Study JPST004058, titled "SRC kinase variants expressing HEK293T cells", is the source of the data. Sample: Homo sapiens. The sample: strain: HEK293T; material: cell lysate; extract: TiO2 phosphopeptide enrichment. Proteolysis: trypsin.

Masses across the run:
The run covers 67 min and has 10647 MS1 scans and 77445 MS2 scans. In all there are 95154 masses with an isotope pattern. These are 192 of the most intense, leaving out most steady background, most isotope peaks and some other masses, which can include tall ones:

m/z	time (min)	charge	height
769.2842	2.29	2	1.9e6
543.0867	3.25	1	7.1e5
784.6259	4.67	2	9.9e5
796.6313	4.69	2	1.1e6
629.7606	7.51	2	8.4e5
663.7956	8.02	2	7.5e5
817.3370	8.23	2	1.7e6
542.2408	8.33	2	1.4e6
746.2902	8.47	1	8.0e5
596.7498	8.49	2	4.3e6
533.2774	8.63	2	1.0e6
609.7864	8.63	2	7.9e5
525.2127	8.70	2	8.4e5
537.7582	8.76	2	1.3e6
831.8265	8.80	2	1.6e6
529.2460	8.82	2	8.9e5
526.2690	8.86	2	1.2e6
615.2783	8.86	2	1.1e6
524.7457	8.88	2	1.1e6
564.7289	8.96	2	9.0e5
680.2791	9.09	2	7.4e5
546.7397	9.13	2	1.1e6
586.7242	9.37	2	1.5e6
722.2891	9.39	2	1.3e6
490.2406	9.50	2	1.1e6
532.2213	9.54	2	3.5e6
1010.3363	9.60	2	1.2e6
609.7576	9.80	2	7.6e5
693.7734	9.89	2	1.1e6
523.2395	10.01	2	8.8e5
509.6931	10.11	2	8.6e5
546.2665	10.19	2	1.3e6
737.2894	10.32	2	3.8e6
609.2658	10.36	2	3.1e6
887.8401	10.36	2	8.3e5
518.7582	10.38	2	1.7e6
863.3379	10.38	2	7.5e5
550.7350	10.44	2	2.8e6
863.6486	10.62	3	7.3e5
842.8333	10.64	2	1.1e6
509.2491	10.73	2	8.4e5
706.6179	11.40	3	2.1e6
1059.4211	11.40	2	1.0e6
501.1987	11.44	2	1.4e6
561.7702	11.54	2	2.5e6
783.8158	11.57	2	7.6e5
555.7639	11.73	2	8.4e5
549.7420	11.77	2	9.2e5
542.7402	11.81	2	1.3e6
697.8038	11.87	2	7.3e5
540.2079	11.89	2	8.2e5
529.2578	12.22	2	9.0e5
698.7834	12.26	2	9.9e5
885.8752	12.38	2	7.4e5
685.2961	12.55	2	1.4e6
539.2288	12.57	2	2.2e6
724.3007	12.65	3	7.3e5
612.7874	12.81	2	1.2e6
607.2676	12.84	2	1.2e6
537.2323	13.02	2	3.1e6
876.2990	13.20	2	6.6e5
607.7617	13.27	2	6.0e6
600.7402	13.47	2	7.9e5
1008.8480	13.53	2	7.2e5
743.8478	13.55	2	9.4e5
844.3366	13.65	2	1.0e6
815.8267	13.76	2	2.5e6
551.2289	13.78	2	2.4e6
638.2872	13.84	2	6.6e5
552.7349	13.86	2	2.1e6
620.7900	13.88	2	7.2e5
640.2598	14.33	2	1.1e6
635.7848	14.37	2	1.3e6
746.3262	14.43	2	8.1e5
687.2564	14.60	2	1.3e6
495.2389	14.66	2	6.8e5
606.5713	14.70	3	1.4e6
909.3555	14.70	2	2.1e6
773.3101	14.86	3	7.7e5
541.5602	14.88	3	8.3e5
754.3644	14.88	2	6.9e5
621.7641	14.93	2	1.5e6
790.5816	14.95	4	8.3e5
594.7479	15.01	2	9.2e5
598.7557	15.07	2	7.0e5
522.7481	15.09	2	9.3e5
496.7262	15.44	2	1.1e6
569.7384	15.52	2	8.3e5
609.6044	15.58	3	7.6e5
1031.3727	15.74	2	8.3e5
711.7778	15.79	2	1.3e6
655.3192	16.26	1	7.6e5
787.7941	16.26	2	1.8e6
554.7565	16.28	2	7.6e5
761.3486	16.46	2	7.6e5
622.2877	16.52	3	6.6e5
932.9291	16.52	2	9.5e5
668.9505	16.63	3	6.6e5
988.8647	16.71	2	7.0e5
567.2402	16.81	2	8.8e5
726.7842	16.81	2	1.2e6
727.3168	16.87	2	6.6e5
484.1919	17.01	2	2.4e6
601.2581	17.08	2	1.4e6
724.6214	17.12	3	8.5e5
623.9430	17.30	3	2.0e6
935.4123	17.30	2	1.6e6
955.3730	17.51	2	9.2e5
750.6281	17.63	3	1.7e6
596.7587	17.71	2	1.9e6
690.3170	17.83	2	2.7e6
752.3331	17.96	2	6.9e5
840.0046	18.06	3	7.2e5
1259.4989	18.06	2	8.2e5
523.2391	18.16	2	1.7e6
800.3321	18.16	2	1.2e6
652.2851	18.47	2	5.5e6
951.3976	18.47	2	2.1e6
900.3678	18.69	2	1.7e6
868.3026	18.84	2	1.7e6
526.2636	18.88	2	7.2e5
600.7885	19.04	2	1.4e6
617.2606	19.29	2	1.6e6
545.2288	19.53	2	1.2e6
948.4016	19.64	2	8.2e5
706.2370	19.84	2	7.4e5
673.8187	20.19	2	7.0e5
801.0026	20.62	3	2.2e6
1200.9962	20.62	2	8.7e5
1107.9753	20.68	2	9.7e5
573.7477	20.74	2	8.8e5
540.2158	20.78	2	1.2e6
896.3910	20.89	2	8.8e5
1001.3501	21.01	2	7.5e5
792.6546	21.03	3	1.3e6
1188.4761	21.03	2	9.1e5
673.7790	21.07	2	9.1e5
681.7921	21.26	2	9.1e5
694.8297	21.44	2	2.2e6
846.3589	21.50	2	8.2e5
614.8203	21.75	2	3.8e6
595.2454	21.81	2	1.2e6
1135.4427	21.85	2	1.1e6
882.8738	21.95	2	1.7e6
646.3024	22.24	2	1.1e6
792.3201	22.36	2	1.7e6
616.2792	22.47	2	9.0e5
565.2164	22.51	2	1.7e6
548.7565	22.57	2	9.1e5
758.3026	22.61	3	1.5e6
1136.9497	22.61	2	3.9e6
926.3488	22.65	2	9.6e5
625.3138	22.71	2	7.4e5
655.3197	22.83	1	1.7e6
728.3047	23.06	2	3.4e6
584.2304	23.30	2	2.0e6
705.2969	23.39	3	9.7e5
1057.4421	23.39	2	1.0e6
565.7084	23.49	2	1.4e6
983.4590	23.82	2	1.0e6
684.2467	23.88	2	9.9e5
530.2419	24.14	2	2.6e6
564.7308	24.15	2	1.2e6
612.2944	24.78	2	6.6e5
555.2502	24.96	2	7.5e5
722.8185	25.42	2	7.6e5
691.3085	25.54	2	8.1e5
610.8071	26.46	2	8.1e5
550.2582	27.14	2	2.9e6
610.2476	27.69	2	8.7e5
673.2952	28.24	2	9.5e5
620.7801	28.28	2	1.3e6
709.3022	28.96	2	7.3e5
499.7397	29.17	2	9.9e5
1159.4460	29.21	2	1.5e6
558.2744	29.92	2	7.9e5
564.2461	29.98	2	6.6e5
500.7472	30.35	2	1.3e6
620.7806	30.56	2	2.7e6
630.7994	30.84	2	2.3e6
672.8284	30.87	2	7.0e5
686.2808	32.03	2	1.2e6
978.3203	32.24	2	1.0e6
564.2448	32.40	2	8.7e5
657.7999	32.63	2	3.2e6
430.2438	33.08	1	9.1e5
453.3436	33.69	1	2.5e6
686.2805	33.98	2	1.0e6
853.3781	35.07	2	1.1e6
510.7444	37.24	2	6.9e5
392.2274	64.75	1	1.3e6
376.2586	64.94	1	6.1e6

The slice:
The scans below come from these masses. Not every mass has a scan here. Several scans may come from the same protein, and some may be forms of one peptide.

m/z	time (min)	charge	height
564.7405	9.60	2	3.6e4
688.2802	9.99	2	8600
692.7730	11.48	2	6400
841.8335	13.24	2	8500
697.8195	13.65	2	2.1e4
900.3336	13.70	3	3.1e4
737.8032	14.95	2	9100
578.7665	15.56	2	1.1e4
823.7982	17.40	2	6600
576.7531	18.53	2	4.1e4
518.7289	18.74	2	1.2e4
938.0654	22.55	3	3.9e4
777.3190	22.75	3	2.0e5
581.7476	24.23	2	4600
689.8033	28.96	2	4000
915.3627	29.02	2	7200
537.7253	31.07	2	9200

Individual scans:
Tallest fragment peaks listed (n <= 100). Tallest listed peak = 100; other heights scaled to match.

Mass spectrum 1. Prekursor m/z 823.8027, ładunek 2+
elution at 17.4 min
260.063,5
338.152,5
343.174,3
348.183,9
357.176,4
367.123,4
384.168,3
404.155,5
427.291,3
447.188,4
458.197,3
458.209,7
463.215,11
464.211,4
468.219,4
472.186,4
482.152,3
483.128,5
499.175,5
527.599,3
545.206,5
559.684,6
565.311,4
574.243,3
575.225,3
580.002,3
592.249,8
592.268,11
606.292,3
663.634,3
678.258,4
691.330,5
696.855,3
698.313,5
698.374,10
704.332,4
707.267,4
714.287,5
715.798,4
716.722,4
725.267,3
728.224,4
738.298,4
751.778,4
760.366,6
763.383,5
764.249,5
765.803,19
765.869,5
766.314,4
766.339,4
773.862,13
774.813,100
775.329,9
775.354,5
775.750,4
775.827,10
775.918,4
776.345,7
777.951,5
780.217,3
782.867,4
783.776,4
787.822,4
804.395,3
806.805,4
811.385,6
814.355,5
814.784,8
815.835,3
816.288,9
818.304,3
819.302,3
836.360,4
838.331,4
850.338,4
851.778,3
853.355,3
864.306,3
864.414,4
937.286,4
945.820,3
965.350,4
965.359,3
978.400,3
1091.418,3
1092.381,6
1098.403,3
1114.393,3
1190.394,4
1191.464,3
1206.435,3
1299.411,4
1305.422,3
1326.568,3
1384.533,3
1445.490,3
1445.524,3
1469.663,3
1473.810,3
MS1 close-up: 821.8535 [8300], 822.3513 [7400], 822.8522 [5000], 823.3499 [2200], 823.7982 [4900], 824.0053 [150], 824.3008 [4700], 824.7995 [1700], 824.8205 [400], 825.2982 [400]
Ranking:
1. C(+57.02)TVDGS(+79.97)PHELES(+79.97)R, favoured
2. C(+57.02)T(+79.97)VDGSPHELES(+79.97)R, outside chance
The peaks do not settle the modification site.
Peak labels (top candidate): 606.292 is int PHELE, 774.813 is parent-H3PO4(2+), 814.784 is parent-H2O(2+), 850.338 is y6, 965.359 is b9-H3PO4, 1114.393 is y8

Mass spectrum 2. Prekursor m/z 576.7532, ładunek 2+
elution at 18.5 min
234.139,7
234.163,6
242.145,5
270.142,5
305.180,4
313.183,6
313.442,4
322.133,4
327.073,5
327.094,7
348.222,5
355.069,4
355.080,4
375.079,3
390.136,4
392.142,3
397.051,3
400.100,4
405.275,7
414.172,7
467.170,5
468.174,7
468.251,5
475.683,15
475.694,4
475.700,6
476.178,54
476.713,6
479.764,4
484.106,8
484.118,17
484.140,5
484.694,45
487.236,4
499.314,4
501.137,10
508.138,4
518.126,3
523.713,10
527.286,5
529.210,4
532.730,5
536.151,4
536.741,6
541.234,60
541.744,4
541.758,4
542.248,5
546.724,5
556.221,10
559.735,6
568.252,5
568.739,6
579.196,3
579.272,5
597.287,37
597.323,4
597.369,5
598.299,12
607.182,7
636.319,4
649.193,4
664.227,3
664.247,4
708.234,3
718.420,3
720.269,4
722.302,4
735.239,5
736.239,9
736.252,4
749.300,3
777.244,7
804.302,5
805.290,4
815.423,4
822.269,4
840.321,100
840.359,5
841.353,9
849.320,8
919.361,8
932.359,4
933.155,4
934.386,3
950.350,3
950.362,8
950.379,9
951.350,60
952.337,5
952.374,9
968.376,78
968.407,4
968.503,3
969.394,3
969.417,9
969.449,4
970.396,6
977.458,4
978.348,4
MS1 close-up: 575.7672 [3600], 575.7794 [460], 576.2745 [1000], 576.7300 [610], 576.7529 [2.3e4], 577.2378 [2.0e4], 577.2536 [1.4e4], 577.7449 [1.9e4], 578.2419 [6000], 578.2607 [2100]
Ranking:
1. ALQY(+79.97)EYASK, secure
Peak labels: 305.180 is y3, 313.183 is b3, 468.251 is y4, 475.683 is y7-H2O(2+), 476.178 is y7-NH3(2+), 484.694 is y7(2+), 501.137 is int QY(+79.97)E, 532.730 is y8-NH3(2+), 541.234 is y8(2+), 556.221 is b4, 579.272 is y5-H2O, 597.287 is y5, 607.182 is int Y(+79.97)EYA, 840.321 is y6, 919.361 is b7, 950.362 is y7-H2O, 951.350 is y7-NH3, 968.376 is y7

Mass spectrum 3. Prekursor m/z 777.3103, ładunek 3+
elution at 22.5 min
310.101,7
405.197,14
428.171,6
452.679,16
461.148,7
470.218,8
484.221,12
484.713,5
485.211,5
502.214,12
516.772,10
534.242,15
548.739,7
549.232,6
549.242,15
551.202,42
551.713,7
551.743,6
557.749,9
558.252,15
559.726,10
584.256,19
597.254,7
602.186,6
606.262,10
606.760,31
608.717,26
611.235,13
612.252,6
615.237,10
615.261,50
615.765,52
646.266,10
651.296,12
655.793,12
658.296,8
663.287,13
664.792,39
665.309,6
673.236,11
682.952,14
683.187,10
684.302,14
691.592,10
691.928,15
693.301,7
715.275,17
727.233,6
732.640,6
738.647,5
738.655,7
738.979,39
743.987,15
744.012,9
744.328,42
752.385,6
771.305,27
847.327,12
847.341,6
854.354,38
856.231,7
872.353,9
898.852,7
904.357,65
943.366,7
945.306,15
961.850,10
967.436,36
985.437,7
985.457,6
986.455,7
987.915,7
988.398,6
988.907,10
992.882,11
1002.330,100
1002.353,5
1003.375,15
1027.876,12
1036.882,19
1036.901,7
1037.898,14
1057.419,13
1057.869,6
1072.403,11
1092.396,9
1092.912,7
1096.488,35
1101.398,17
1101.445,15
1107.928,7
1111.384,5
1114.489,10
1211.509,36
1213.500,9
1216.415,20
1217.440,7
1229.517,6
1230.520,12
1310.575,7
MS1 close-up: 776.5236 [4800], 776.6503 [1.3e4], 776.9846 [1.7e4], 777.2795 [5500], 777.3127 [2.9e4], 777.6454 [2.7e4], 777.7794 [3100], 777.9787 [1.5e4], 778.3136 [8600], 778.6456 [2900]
Ranking: unknown

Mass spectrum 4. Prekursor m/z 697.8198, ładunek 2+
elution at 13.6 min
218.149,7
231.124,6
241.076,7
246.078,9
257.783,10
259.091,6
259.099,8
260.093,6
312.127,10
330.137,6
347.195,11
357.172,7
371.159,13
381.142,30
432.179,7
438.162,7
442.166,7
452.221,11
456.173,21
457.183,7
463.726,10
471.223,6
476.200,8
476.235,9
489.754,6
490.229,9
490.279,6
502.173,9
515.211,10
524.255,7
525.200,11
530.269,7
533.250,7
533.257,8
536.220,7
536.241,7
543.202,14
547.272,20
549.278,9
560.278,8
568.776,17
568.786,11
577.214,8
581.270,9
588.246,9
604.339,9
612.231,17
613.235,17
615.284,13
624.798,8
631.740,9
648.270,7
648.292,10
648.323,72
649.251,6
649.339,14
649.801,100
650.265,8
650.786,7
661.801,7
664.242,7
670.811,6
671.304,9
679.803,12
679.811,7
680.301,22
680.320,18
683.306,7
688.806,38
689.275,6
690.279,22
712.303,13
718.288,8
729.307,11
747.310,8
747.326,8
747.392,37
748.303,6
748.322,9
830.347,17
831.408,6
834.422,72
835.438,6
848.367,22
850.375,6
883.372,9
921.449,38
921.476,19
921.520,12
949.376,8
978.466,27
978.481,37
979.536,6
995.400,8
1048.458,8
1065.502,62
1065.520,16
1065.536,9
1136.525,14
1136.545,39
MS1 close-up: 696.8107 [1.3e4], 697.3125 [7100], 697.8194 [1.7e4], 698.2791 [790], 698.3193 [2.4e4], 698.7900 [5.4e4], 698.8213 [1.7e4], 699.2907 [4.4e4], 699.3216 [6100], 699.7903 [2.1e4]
Ranking:
1. EEASGSSVTAEEAK, secure
Peak labels: 218.149 is y2, 259.091 is b2, 347.195 is y3, 452.221 is y9-H2O(2+), 456.173 is b5-H2O, 476.235 is y4, 524.255 is y11-H2O(2+), 533.257 is y11(2+), 543.202 is b6-H2O, 547.272 is y5, 568.776 is y12(2+), 648.323 is y6, 688.806 is parent-H2O(2+), 729.307 is b8-H2O, 747.310 is b8, 747.392 is y7, 830.347 is b9-H2O, 834.422 is y8, 848.367 is b9, 921.449 is y9, 978.481 is y10, 1048.458 is b11, 1065.502 is y11, 1136.545 is y12

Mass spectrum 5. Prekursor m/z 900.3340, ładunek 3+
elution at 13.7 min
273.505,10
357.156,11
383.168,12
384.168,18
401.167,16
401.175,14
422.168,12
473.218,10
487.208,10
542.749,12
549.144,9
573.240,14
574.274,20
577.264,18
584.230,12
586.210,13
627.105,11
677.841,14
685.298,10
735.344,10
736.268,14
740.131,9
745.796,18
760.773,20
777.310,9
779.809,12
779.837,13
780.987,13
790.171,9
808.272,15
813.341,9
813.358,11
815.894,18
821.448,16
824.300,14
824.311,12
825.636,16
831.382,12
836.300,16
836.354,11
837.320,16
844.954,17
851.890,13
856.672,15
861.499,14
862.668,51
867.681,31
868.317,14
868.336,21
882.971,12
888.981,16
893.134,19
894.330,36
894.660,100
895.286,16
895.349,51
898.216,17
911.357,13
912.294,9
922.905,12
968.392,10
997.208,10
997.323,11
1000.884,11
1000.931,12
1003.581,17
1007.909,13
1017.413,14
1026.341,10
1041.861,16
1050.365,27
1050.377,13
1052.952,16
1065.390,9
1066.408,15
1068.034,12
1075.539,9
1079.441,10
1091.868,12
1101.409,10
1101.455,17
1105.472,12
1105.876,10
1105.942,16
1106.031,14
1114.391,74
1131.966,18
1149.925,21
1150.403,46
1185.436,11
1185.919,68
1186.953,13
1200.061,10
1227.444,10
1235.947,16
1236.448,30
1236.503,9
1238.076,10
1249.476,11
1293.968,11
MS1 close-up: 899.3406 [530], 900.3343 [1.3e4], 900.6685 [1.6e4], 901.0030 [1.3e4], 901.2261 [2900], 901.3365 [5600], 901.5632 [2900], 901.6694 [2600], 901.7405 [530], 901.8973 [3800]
Ranking:
1. NNTAAET(+79.97)EDDES(+79.97)DGEDRGGGTSGVR, favoured
2. NNTAAET(+79.97)EDDESDGEDRGGGTS(+79.97)GVR, outside chance
The peaks do not settle the modification site.
Peak labels (top candidate): 383.168 is b4-H2O, 401.175 is b4, 574.274 is y12(2+), 584.230 is b6-NH3, 779.809 is y15(2+), 813.341 is b8-H3PO4, 824.300 is y23(3+), 837.320 is y16(2+), 867.681 is parent-H3PO4(3+), 894.330 is parent-H2O(3+), 894.660 is parent-NH3(3+), 1000.884 is y19-H3PO4(2+), 1026.341 is b9, 1041.861 is b20-H3PO4(2+), 1065.390 is y20-H3PO4(2+), 1105.876 is y20-NH3(2+), 1114.391 is y20(2+), 1149.925 is y21(2+), 1185.436 is y22(2+), 1186.953 is y23-H3PO4(2+), 1227.444 is y23-NH3(2+), 1235.947 is y23(2+), 1236.448 is y23(2+)+i

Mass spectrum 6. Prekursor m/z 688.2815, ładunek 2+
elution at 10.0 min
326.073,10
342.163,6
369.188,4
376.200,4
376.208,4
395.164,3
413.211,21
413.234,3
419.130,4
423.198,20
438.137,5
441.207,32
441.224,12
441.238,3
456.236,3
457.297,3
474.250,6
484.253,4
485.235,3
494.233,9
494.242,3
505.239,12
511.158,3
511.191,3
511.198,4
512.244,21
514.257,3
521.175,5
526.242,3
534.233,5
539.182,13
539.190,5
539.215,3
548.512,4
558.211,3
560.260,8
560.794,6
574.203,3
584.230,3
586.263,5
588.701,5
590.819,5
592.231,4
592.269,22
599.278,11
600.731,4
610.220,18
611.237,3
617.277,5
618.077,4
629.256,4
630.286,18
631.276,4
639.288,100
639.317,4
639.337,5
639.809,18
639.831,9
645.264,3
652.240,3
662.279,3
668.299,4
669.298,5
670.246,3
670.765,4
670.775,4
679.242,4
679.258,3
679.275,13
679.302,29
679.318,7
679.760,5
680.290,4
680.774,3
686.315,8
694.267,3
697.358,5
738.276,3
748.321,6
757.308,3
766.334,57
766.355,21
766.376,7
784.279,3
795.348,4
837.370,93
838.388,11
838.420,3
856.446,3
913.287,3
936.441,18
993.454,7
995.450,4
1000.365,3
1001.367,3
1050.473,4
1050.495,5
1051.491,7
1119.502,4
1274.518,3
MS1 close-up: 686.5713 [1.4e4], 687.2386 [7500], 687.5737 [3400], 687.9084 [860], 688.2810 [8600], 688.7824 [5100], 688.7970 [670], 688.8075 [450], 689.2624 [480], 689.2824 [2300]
Ranking:
1. TGS(+79.97)GGVASSSESNR, probable
2. T(+79.97)GSGGVASSSESNR, outside chance
The peaks do not settle the modification site.
Peak labels (top candidate): 326.073 is b3, 376.200 is y3, 441.207 is b6-H3PO4, 505.239 is y4, 511.191 is a6, 512.244 is b7-H3PO4, 521.175 is b6-H2O, 539.190 is b6, 560.260 is y12-H3PO4(2+), 592.269 is y5, 599.278 is b8-H3PO4, 600.731 is y12-NH3(2+), 610.220 is b7, 639.288 is parent-H3PO4(2+), 662.279 is y6-NH3, 679.242 is b8-H2O, 679.275 is parent-H2O(2+), 679.302 is y6, 679.760 is parent-NH3(2+), 686.315 is b9-H3PO4, 748.321 is y7-H2O, 766.334 is y7, 784.279 is b9, 837.370 is y8, 936.441 is y9, 993.454 is y10, 1000.365 is b11, 1001.367 is b11+i, 1050.473 is y11, 1119.502 is y12-H3PO4, 1274.518 is y13

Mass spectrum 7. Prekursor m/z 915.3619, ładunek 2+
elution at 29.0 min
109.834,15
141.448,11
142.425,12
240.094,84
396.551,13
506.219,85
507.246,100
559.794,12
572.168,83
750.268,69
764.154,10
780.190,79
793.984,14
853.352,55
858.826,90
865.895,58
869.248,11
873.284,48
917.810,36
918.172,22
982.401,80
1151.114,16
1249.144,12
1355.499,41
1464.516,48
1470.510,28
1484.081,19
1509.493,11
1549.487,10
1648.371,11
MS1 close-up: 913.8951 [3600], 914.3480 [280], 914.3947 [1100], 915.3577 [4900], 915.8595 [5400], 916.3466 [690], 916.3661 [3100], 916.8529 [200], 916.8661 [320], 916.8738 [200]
Ranking:
1. LY(+79.97)AQEYEFEADEDK, uncertain
2. LYAQEY(+79.97)EFEADEDK, outside chance
The peaks do not settle the modification site.
Peak labels (top candidate): 506.219 is y4, 853.352 is y7, 858.826 is y13(2+), 982.401 is y8

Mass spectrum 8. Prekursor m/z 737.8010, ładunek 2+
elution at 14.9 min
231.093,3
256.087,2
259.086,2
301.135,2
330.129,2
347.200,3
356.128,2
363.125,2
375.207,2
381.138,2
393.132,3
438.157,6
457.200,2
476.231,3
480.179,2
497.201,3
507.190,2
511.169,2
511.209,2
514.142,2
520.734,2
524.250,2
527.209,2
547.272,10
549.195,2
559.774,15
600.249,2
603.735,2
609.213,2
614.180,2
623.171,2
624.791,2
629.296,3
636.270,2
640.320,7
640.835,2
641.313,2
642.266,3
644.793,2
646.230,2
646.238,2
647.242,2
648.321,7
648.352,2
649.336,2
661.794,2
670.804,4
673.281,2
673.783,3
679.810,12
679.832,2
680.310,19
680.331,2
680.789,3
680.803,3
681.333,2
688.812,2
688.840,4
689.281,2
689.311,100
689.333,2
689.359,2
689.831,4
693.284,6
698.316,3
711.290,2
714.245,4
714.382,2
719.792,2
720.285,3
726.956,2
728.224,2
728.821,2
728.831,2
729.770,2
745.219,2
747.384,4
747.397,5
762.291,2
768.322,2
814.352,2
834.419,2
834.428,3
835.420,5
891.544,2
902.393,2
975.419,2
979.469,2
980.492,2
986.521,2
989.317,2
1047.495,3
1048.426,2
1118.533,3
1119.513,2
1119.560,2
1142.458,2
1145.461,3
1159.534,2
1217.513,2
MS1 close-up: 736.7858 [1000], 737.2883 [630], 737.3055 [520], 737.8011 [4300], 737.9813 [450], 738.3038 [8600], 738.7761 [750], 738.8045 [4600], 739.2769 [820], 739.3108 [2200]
Against scan 4, the neutral mass is about 79.96 Da heavier. The peaks in common include that scan's y4, y5, y6, y7 and y8. Shifted by that mass: scan 4's y11 to 1145.461.
Ranking:
1. EEAS(+79.97)GSSVTAEEAK, probable
2. EEASGS(+79.97)SVTAEEAK, outside chance
The peaks do not settle the modification site.
Peak labels (top candidate): 330.129 is b3, 476.231 is y4, 524.250 is y11-H3PO4(2+), 547.272 is y5, 559.774 is y12-H3PO4(2+), 600.249 is y12-NH3(2+), 623.171 is b6-H2O, 648.321 is y6, 673.281 is y13(2+), 673.783 is y13(2+)+i, 688.812 is parent-H3PO4(2+), 728.224 is b7, 747.384 is y7, 834.419 is y8, 1047.495 is y11-H3PO4, 1118.533 is y12-H3PO4, 1145.461 is y11

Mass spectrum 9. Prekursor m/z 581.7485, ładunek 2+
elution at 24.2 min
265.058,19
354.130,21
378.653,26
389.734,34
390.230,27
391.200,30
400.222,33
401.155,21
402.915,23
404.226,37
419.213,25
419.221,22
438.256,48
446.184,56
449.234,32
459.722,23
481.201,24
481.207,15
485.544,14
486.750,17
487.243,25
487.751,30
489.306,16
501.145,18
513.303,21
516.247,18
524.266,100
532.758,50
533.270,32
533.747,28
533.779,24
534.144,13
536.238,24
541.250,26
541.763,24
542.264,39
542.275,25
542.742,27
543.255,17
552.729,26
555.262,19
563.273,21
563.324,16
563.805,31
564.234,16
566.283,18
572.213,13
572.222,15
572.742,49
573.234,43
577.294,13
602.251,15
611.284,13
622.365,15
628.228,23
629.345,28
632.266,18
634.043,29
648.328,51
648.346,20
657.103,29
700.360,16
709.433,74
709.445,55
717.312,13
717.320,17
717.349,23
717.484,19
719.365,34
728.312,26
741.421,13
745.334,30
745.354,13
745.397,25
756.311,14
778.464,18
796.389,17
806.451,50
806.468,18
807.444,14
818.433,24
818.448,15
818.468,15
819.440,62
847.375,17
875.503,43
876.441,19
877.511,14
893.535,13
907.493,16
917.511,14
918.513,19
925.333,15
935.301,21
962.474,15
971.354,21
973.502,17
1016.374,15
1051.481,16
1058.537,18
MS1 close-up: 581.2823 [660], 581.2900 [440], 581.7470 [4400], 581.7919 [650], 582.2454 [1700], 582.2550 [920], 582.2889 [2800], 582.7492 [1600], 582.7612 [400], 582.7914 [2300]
Ranking: unknown

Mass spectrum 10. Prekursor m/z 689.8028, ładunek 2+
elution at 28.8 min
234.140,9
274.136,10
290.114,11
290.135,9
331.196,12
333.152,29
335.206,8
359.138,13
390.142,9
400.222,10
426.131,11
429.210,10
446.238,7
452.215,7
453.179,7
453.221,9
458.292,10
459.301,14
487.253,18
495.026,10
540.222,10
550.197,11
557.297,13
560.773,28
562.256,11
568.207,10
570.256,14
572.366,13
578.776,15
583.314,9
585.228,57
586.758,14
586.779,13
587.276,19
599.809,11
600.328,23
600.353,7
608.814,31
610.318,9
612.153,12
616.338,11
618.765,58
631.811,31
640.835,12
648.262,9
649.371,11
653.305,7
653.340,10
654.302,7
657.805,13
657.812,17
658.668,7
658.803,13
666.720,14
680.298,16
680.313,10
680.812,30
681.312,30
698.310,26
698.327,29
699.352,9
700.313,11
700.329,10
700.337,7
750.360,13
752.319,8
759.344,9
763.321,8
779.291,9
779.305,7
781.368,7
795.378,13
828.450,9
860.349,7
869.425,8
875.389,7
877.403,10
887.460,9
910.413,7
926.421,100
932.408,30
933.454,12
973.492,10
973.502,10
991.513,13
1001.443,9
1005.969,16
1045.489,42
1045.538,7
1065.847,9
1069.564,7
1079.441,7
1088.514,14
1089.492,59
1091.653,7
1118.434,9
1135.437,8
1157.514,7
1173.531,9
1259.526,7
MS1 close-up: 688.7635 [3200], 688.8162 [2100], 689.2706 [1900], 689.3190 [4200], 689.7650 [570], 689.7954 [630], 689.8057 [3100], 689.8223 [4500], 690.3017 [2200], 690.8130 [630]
Ranking:
1. AAM(+15.99)YDIISS(+79.97)PSK, probable
Peak labels: 234.140 is y2, 290.114 is b3, 331.196 is y3, 400.222 is y4-H3PO4, 426.131 is int M(+15.99)YD, 453.179 is b4, 487.253 is y5-H3PO4, 550.197 is b5-H2O, 568.207 is b5, 585.228 is y5, 600.328 is y6-H3PO4, 618.765 is y10(2+), 657.805 is parent-CH4SO(2+), 680.298 is y6-H2O, 698.310 is y6, 828.450 is y8-H3PO4, 926.421 is y8, 991.513 is y9-H3PO4, 1089.492 is y9

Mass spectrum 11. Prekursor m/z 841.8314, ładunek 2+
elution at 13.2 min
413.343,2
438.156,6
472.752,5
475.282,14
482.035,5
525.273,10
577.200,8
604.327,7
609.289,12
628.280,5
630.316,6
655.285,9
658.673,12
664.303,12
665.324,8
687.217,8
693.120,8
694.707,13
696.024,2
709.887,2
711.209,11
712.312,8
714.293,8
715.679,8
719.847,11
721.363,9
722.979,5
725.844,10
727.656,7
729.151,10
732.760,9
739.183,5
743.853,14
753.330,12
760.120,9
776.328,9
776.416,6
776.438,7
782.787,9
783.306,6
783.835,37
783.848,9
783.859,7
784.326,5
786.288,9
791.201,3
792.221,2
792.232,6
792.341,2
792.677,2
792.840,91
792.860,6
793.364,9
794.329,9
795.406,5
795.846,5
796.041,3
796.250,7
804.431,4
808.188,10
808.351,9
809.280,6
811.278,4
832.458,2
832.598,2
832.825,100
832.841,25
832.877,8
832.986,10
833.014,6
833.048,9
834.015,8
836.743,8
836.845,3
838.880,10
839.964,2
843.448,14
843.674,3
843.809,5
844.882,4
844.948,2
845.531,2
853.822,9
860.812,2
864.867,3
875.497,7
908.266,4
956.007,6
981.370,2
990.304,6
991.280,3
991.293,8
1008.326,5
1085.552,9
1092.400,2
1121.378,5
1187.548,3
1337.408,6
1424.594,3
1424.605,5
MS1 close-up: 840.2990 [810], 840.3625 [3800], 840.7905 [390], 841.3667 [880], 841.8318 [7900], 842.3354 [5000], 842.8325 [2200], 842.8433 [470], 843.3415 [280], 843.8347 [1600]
Ranking:
1. EEAS(+79.97)GSS(+79.97)VTAEEAKK, uncertain
2. EEASGS(+79.97)S(+79.97)VTAEEAKK, outside chance
3. EEAS(+79.97)GS(+79.97)SVTAEEAKK, outside chance
The peaks do not settle the modification site.
Peak labels (top candidate): 472.752 is y9-H3PO4(2+), 475.282 is y4, 604.327 is y5, 628.280 is y12-H3PO4(2+), 776.416 is y7, 792.840 is parent-H3PO4(2+), 808.188 is b7, 809.280 is b8-H3PO4, 832.825 is parent-H2O(2+), 875.497 is y8, 981.370 is b10-H3PO4, 990.304 is b9-H2O, 1337.408 is b12, 1424.594 is y13

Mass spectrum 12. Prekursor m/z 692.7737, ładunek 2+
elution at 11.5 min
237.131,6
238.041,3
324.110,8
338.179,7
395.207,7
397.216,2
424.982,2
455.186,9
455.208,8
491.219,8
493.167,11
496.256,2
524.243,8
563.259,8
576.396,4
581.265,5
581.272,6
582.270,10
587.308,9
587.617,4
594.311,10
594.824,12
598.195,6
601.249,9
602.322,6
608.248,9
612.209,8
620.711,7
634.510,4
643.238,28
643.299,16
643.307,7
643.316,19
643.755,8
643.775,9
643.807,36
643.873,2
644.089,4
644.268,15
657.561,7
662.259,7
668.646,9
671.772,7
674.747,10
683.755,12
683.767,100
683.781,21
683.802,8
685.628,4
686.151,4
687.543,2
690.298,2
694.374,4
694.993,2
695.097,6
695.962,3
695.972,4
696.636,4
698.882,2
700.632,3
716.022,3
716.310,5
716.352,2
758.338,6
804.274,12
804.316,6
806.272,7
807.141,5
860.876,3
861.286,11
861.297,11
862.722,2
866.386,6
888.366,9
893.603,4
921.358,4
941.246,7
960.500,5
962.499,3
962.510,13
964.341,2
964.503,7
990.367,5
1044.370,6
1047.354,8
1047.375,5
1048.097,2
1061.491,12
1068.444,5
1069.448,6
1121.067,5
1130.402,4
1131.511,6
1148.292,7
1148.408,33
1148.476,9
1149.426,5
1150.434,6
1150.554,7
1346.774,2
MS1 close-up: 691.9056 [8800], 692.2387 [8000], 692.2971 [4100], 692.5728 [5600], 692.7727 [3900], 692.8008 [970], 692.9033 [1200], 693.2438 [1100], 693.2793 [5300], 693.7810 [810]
Ranking:
1. VHTGERPY(+79.97)EC(+57.02)G, probable
Peak labels: 237.131 is b2, 338.179 is b3, 395.207 is b4, 524.243 is b5, 643.238 is y10(2+), 643.775 is parent-H3PO4(2+), 683.767 is parent-H2O(2+), 861.297 is y6, 1047.354 is y8, 1130.402 is y9-H2O, 1148.408 is y9

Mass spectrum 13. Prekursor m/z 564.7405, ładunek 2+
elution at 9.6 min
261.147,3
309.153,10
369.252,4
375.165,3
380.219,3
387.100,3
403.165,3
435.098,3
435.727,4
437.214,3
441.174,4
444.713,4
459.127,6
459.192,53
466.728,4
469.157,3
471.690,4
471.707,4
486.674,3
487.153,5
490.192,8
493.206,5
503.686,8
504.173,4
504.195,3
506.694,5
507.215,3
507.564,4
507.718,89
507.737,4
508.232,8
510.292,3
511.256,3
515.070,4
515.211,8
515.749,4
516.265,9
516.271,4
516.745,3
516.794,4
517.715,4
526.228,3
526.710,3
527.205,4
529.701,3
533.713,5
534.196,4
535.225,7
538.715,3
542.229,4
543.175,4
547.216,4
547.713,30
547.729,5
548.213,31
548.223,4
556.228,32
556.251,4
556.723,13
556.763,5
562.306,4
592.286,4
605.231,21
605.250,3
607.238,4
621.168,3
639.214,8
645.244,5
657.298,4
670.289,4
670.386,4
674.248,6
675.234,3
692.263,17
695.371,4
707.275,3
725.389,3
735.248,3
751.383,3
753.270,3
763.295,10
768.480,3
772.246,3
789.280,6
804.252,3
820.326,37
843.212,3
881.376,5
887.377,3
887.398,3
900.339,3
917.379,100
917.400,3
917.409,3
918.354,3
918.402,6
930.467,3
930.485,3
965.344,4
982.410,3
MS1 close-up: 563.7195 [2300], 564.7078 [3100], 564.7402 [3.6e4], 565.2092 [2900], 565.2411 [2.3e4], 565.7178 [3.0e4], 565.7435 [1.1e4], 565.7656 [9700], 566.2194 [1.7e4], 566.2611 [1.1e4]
Ranking:
1. NPPGASTY(+79.97)NK, secure
Peak labels: 309.153 is b3, 437.214 is b5, 459.127 is int TY(+79.97)N, 459.192 is y8(2+), 487.153 is y3-NH3, 507.215 is b6-NH3, 507.718 is y9(2+), 515.749 is parent-H3PO4(2+), 556.228 is parent-NH3(2+), 605.231 is y4, 674.248 is y5-H2O, 675.234 is y5-NH3, 692.263 is y5, 763.295 is y6, 820.326 is y7, 900.339 is y8-NH3, 917.379 is y8, 965.344 is b9-NH3

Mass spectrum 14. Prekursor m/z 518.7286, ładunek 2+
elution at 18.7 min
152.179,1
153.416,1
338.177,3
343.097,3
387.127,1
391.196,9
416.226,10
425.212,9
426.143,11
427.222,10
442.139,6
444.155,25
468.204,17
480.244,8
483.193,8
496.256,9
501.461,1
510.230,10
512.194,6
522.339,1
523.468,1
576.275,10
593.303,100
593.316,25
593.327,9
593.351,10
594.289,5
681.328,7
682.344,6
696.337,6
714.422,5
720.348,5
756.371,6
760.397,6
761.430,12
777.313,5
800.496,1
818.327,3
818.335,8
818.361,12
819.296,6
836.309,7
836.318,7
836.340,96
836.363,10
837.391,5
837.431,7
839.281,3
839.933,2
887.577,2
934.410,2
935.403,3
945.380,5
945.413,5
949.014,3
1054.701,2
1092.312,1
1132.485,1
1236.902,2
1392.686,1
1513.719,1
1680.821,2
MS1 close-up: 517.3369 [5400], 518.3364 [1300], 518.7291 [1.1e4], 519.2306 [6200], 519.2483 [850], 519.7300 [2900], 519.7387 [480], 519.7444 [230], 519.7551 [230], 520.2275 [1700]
Ranking:
1. TVY(+79.97)PASYR, secure
Peak labels: 338.177 is y2, 425.212 is y3, 426.143 is b3-H2O, 444.155 is b3, 468.204 is y7(2+), 496.256 is y4, 576.275 is y5-NH3, 593.303 is y5, 818.327 is y6-H2O, 819.296 is y6-NH3, 836.340 is y6, 935.403 is y7

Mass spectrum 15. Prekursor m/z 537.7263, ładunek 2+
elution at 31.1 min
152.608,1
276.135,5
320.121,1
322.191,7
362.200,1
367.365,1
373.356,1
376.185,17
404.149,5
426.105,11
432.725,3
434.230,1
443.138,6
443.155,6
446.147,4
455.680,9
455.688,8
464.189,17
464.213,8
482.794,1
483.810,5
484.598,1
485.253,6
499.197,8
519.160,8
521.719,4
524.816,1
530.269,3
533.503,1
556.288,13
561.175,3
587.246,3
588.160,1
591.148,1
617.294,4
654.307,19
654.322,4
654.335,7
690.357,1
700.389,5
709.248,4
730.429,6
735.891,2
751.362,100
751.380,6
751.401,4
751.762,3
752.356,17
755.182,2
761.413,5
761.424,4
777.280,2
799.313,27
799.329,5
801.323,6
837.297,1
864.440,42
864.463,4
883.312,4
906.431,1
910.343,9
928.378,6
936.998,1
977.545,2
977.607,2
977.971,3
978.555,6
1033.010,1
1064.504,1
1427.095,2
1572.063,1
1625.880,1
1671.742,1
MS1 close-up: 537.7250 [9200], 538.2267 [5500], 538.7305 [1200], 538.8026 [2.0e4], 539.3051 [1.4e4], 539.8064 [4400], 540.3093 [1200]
Ranking:
1. FQY(+79.97)AYFR, secure
Peak labels: 276.135 is b2, 322.191 is y2, 455.680 is y6-NH3(2+), 464.189 is y6(2+), 485.253 is y3, 519.160 is b3, 556.288 is y4, 799.313 is y5, 883.312 is b6-NH3, 910.343 is y6-NH3

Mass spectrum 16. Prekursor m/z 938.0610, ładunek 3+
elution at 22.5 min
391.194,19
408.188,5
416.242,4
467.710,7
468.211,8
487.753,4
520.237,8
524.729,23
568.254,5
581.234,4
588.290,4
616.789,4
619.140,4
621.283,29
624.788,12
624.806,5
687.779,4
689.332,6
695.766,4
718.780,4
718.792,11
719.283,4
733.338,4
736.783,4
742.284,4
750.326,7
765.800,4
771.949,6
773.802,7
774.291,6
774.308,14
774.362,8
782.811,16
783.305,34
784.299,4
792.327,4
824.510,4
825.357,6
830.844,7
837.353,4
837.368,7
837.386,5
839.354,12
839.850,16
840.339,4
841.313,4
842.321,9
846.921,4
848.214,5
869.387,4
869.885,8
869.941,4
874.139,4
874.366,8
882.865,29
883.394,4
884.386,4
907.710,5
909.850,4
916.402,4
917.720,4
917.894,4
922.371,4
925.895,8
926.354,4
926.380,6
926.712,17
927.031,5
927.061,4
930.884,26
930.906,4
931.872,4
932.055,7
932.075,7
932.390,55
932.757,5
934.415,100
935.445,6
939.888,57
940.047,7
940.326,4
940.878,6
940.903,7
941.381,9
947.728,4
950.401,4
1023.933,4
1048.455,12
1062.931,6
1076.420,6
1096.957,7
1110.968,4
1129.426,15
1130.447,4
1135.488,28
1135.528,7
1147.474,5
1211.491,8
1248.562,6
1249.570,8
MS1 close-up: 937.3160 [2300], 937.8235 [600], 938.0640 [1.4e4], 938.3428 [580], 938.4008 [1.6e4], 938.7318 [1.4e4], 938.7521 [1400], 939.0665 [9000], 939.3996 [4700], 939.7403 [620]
Ranking:
1. RGPNYTSGY(+79.97)GTNSELSNPSETESER, probable
Peak labels: 391.194 is y3, 408.188 is b8-H2O(2+), 467.710 is y8(2+), 468.211 is y8(2+)+i, 520.237 is y4, 524.729 is y9(2+), 568.254 is y10(2+), 588.290 is b5, 621.283 is y5, 624.788 is y11(2+), 689.332 is b6, 750.326 is y6, 773.802 is b14-H2O(2+), 774.291 is b14-NH3(2+), 782.811 is b14(2+), 830.844 is b15-NH3(2+), 837.353 is y7, 839.354 is b15(2+), 839.850 is b15(2+)+i, 874.366 is b16-NH3(2+), 882.865 is b16(2+), 916.402 is y8-H2O, 930.884 is b17-H2O(2+), 932.055 is parent-H2O(3+), 932.390 is parent-NH3(3+), 934.415 is y8, 939.888 is b17(2+), 1048.455 is y9, 1076.420 is b9, 1135.488 is y10, 1211.491 is b22(2+), 1248.562 is y11, 1249.570 is y11+i

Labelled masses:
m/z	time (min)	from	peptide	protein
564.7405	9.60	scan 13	NPPGASTY(+79.97)NK	HNRNPUL1
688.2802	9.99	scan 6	TGS(+79.97)GGVASSSESNR (site uncertain)	SF3A2
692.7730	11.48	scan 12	VHTGERPY(+79.97)EC(+57.02)G	ZNF814 (or a close relative)
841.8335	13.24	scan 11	EEAS(+79.97)GSS(+79.97)VTAEEAKK (site uncertain)	XRCC5
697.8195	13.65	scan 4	EEASGSSVTAEEAK	XRCC5
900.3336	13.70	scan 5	NNTAAET(+79.97)EDDES(+79.97)DGEDRGGGTSGVR (site uncertain)	a variant or close relative of NIPBL
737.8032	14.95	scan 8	EEAS(+79.97)GSSVTAEEAK (site uncertain)	XRCC5
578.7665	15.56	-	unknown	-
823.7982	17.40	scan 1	C(+57.02)TVDGS(+79.97)PHELES(+79.97)R (site uncertain)	STRN4
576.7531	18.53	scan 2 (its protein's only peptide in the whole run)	ALQY(+79.97)EYASK	HSDL1 (rests on one peptide)
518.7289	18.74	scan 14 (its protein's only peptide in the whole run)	TVY(+79.97)PASYR	CDT1 (rests on one peptide)
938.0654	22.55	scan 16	RGPNYTSGY(+79.97)GTNSELSNPSETESER	FXR1
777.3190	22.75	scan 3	unknown	-
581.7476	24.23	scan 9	unknown	-
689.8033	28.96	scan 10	AAM(+15.99)YDIISS(+79.97)PSK	NIPBL
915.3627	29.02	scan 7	LY(+79.97)AQEYEFEADEDK (site uncertain)	PRR12
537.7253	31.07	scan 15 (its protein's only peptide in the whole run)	FQY(+79.97)AYFR	MTERF4 (rests on one peptide)

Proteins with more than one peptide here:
- Scans 4, 8 and 11: 2 peptides of X-ray repair cross-complementing protein 5 (XRCC5, P13010). These scans cover residues 689-703 of its 732 residues.
- Scans 5 and 10: 2 peptides of Nipped-B-like protein (NIPBL, Q6KC79) or of its close relatives.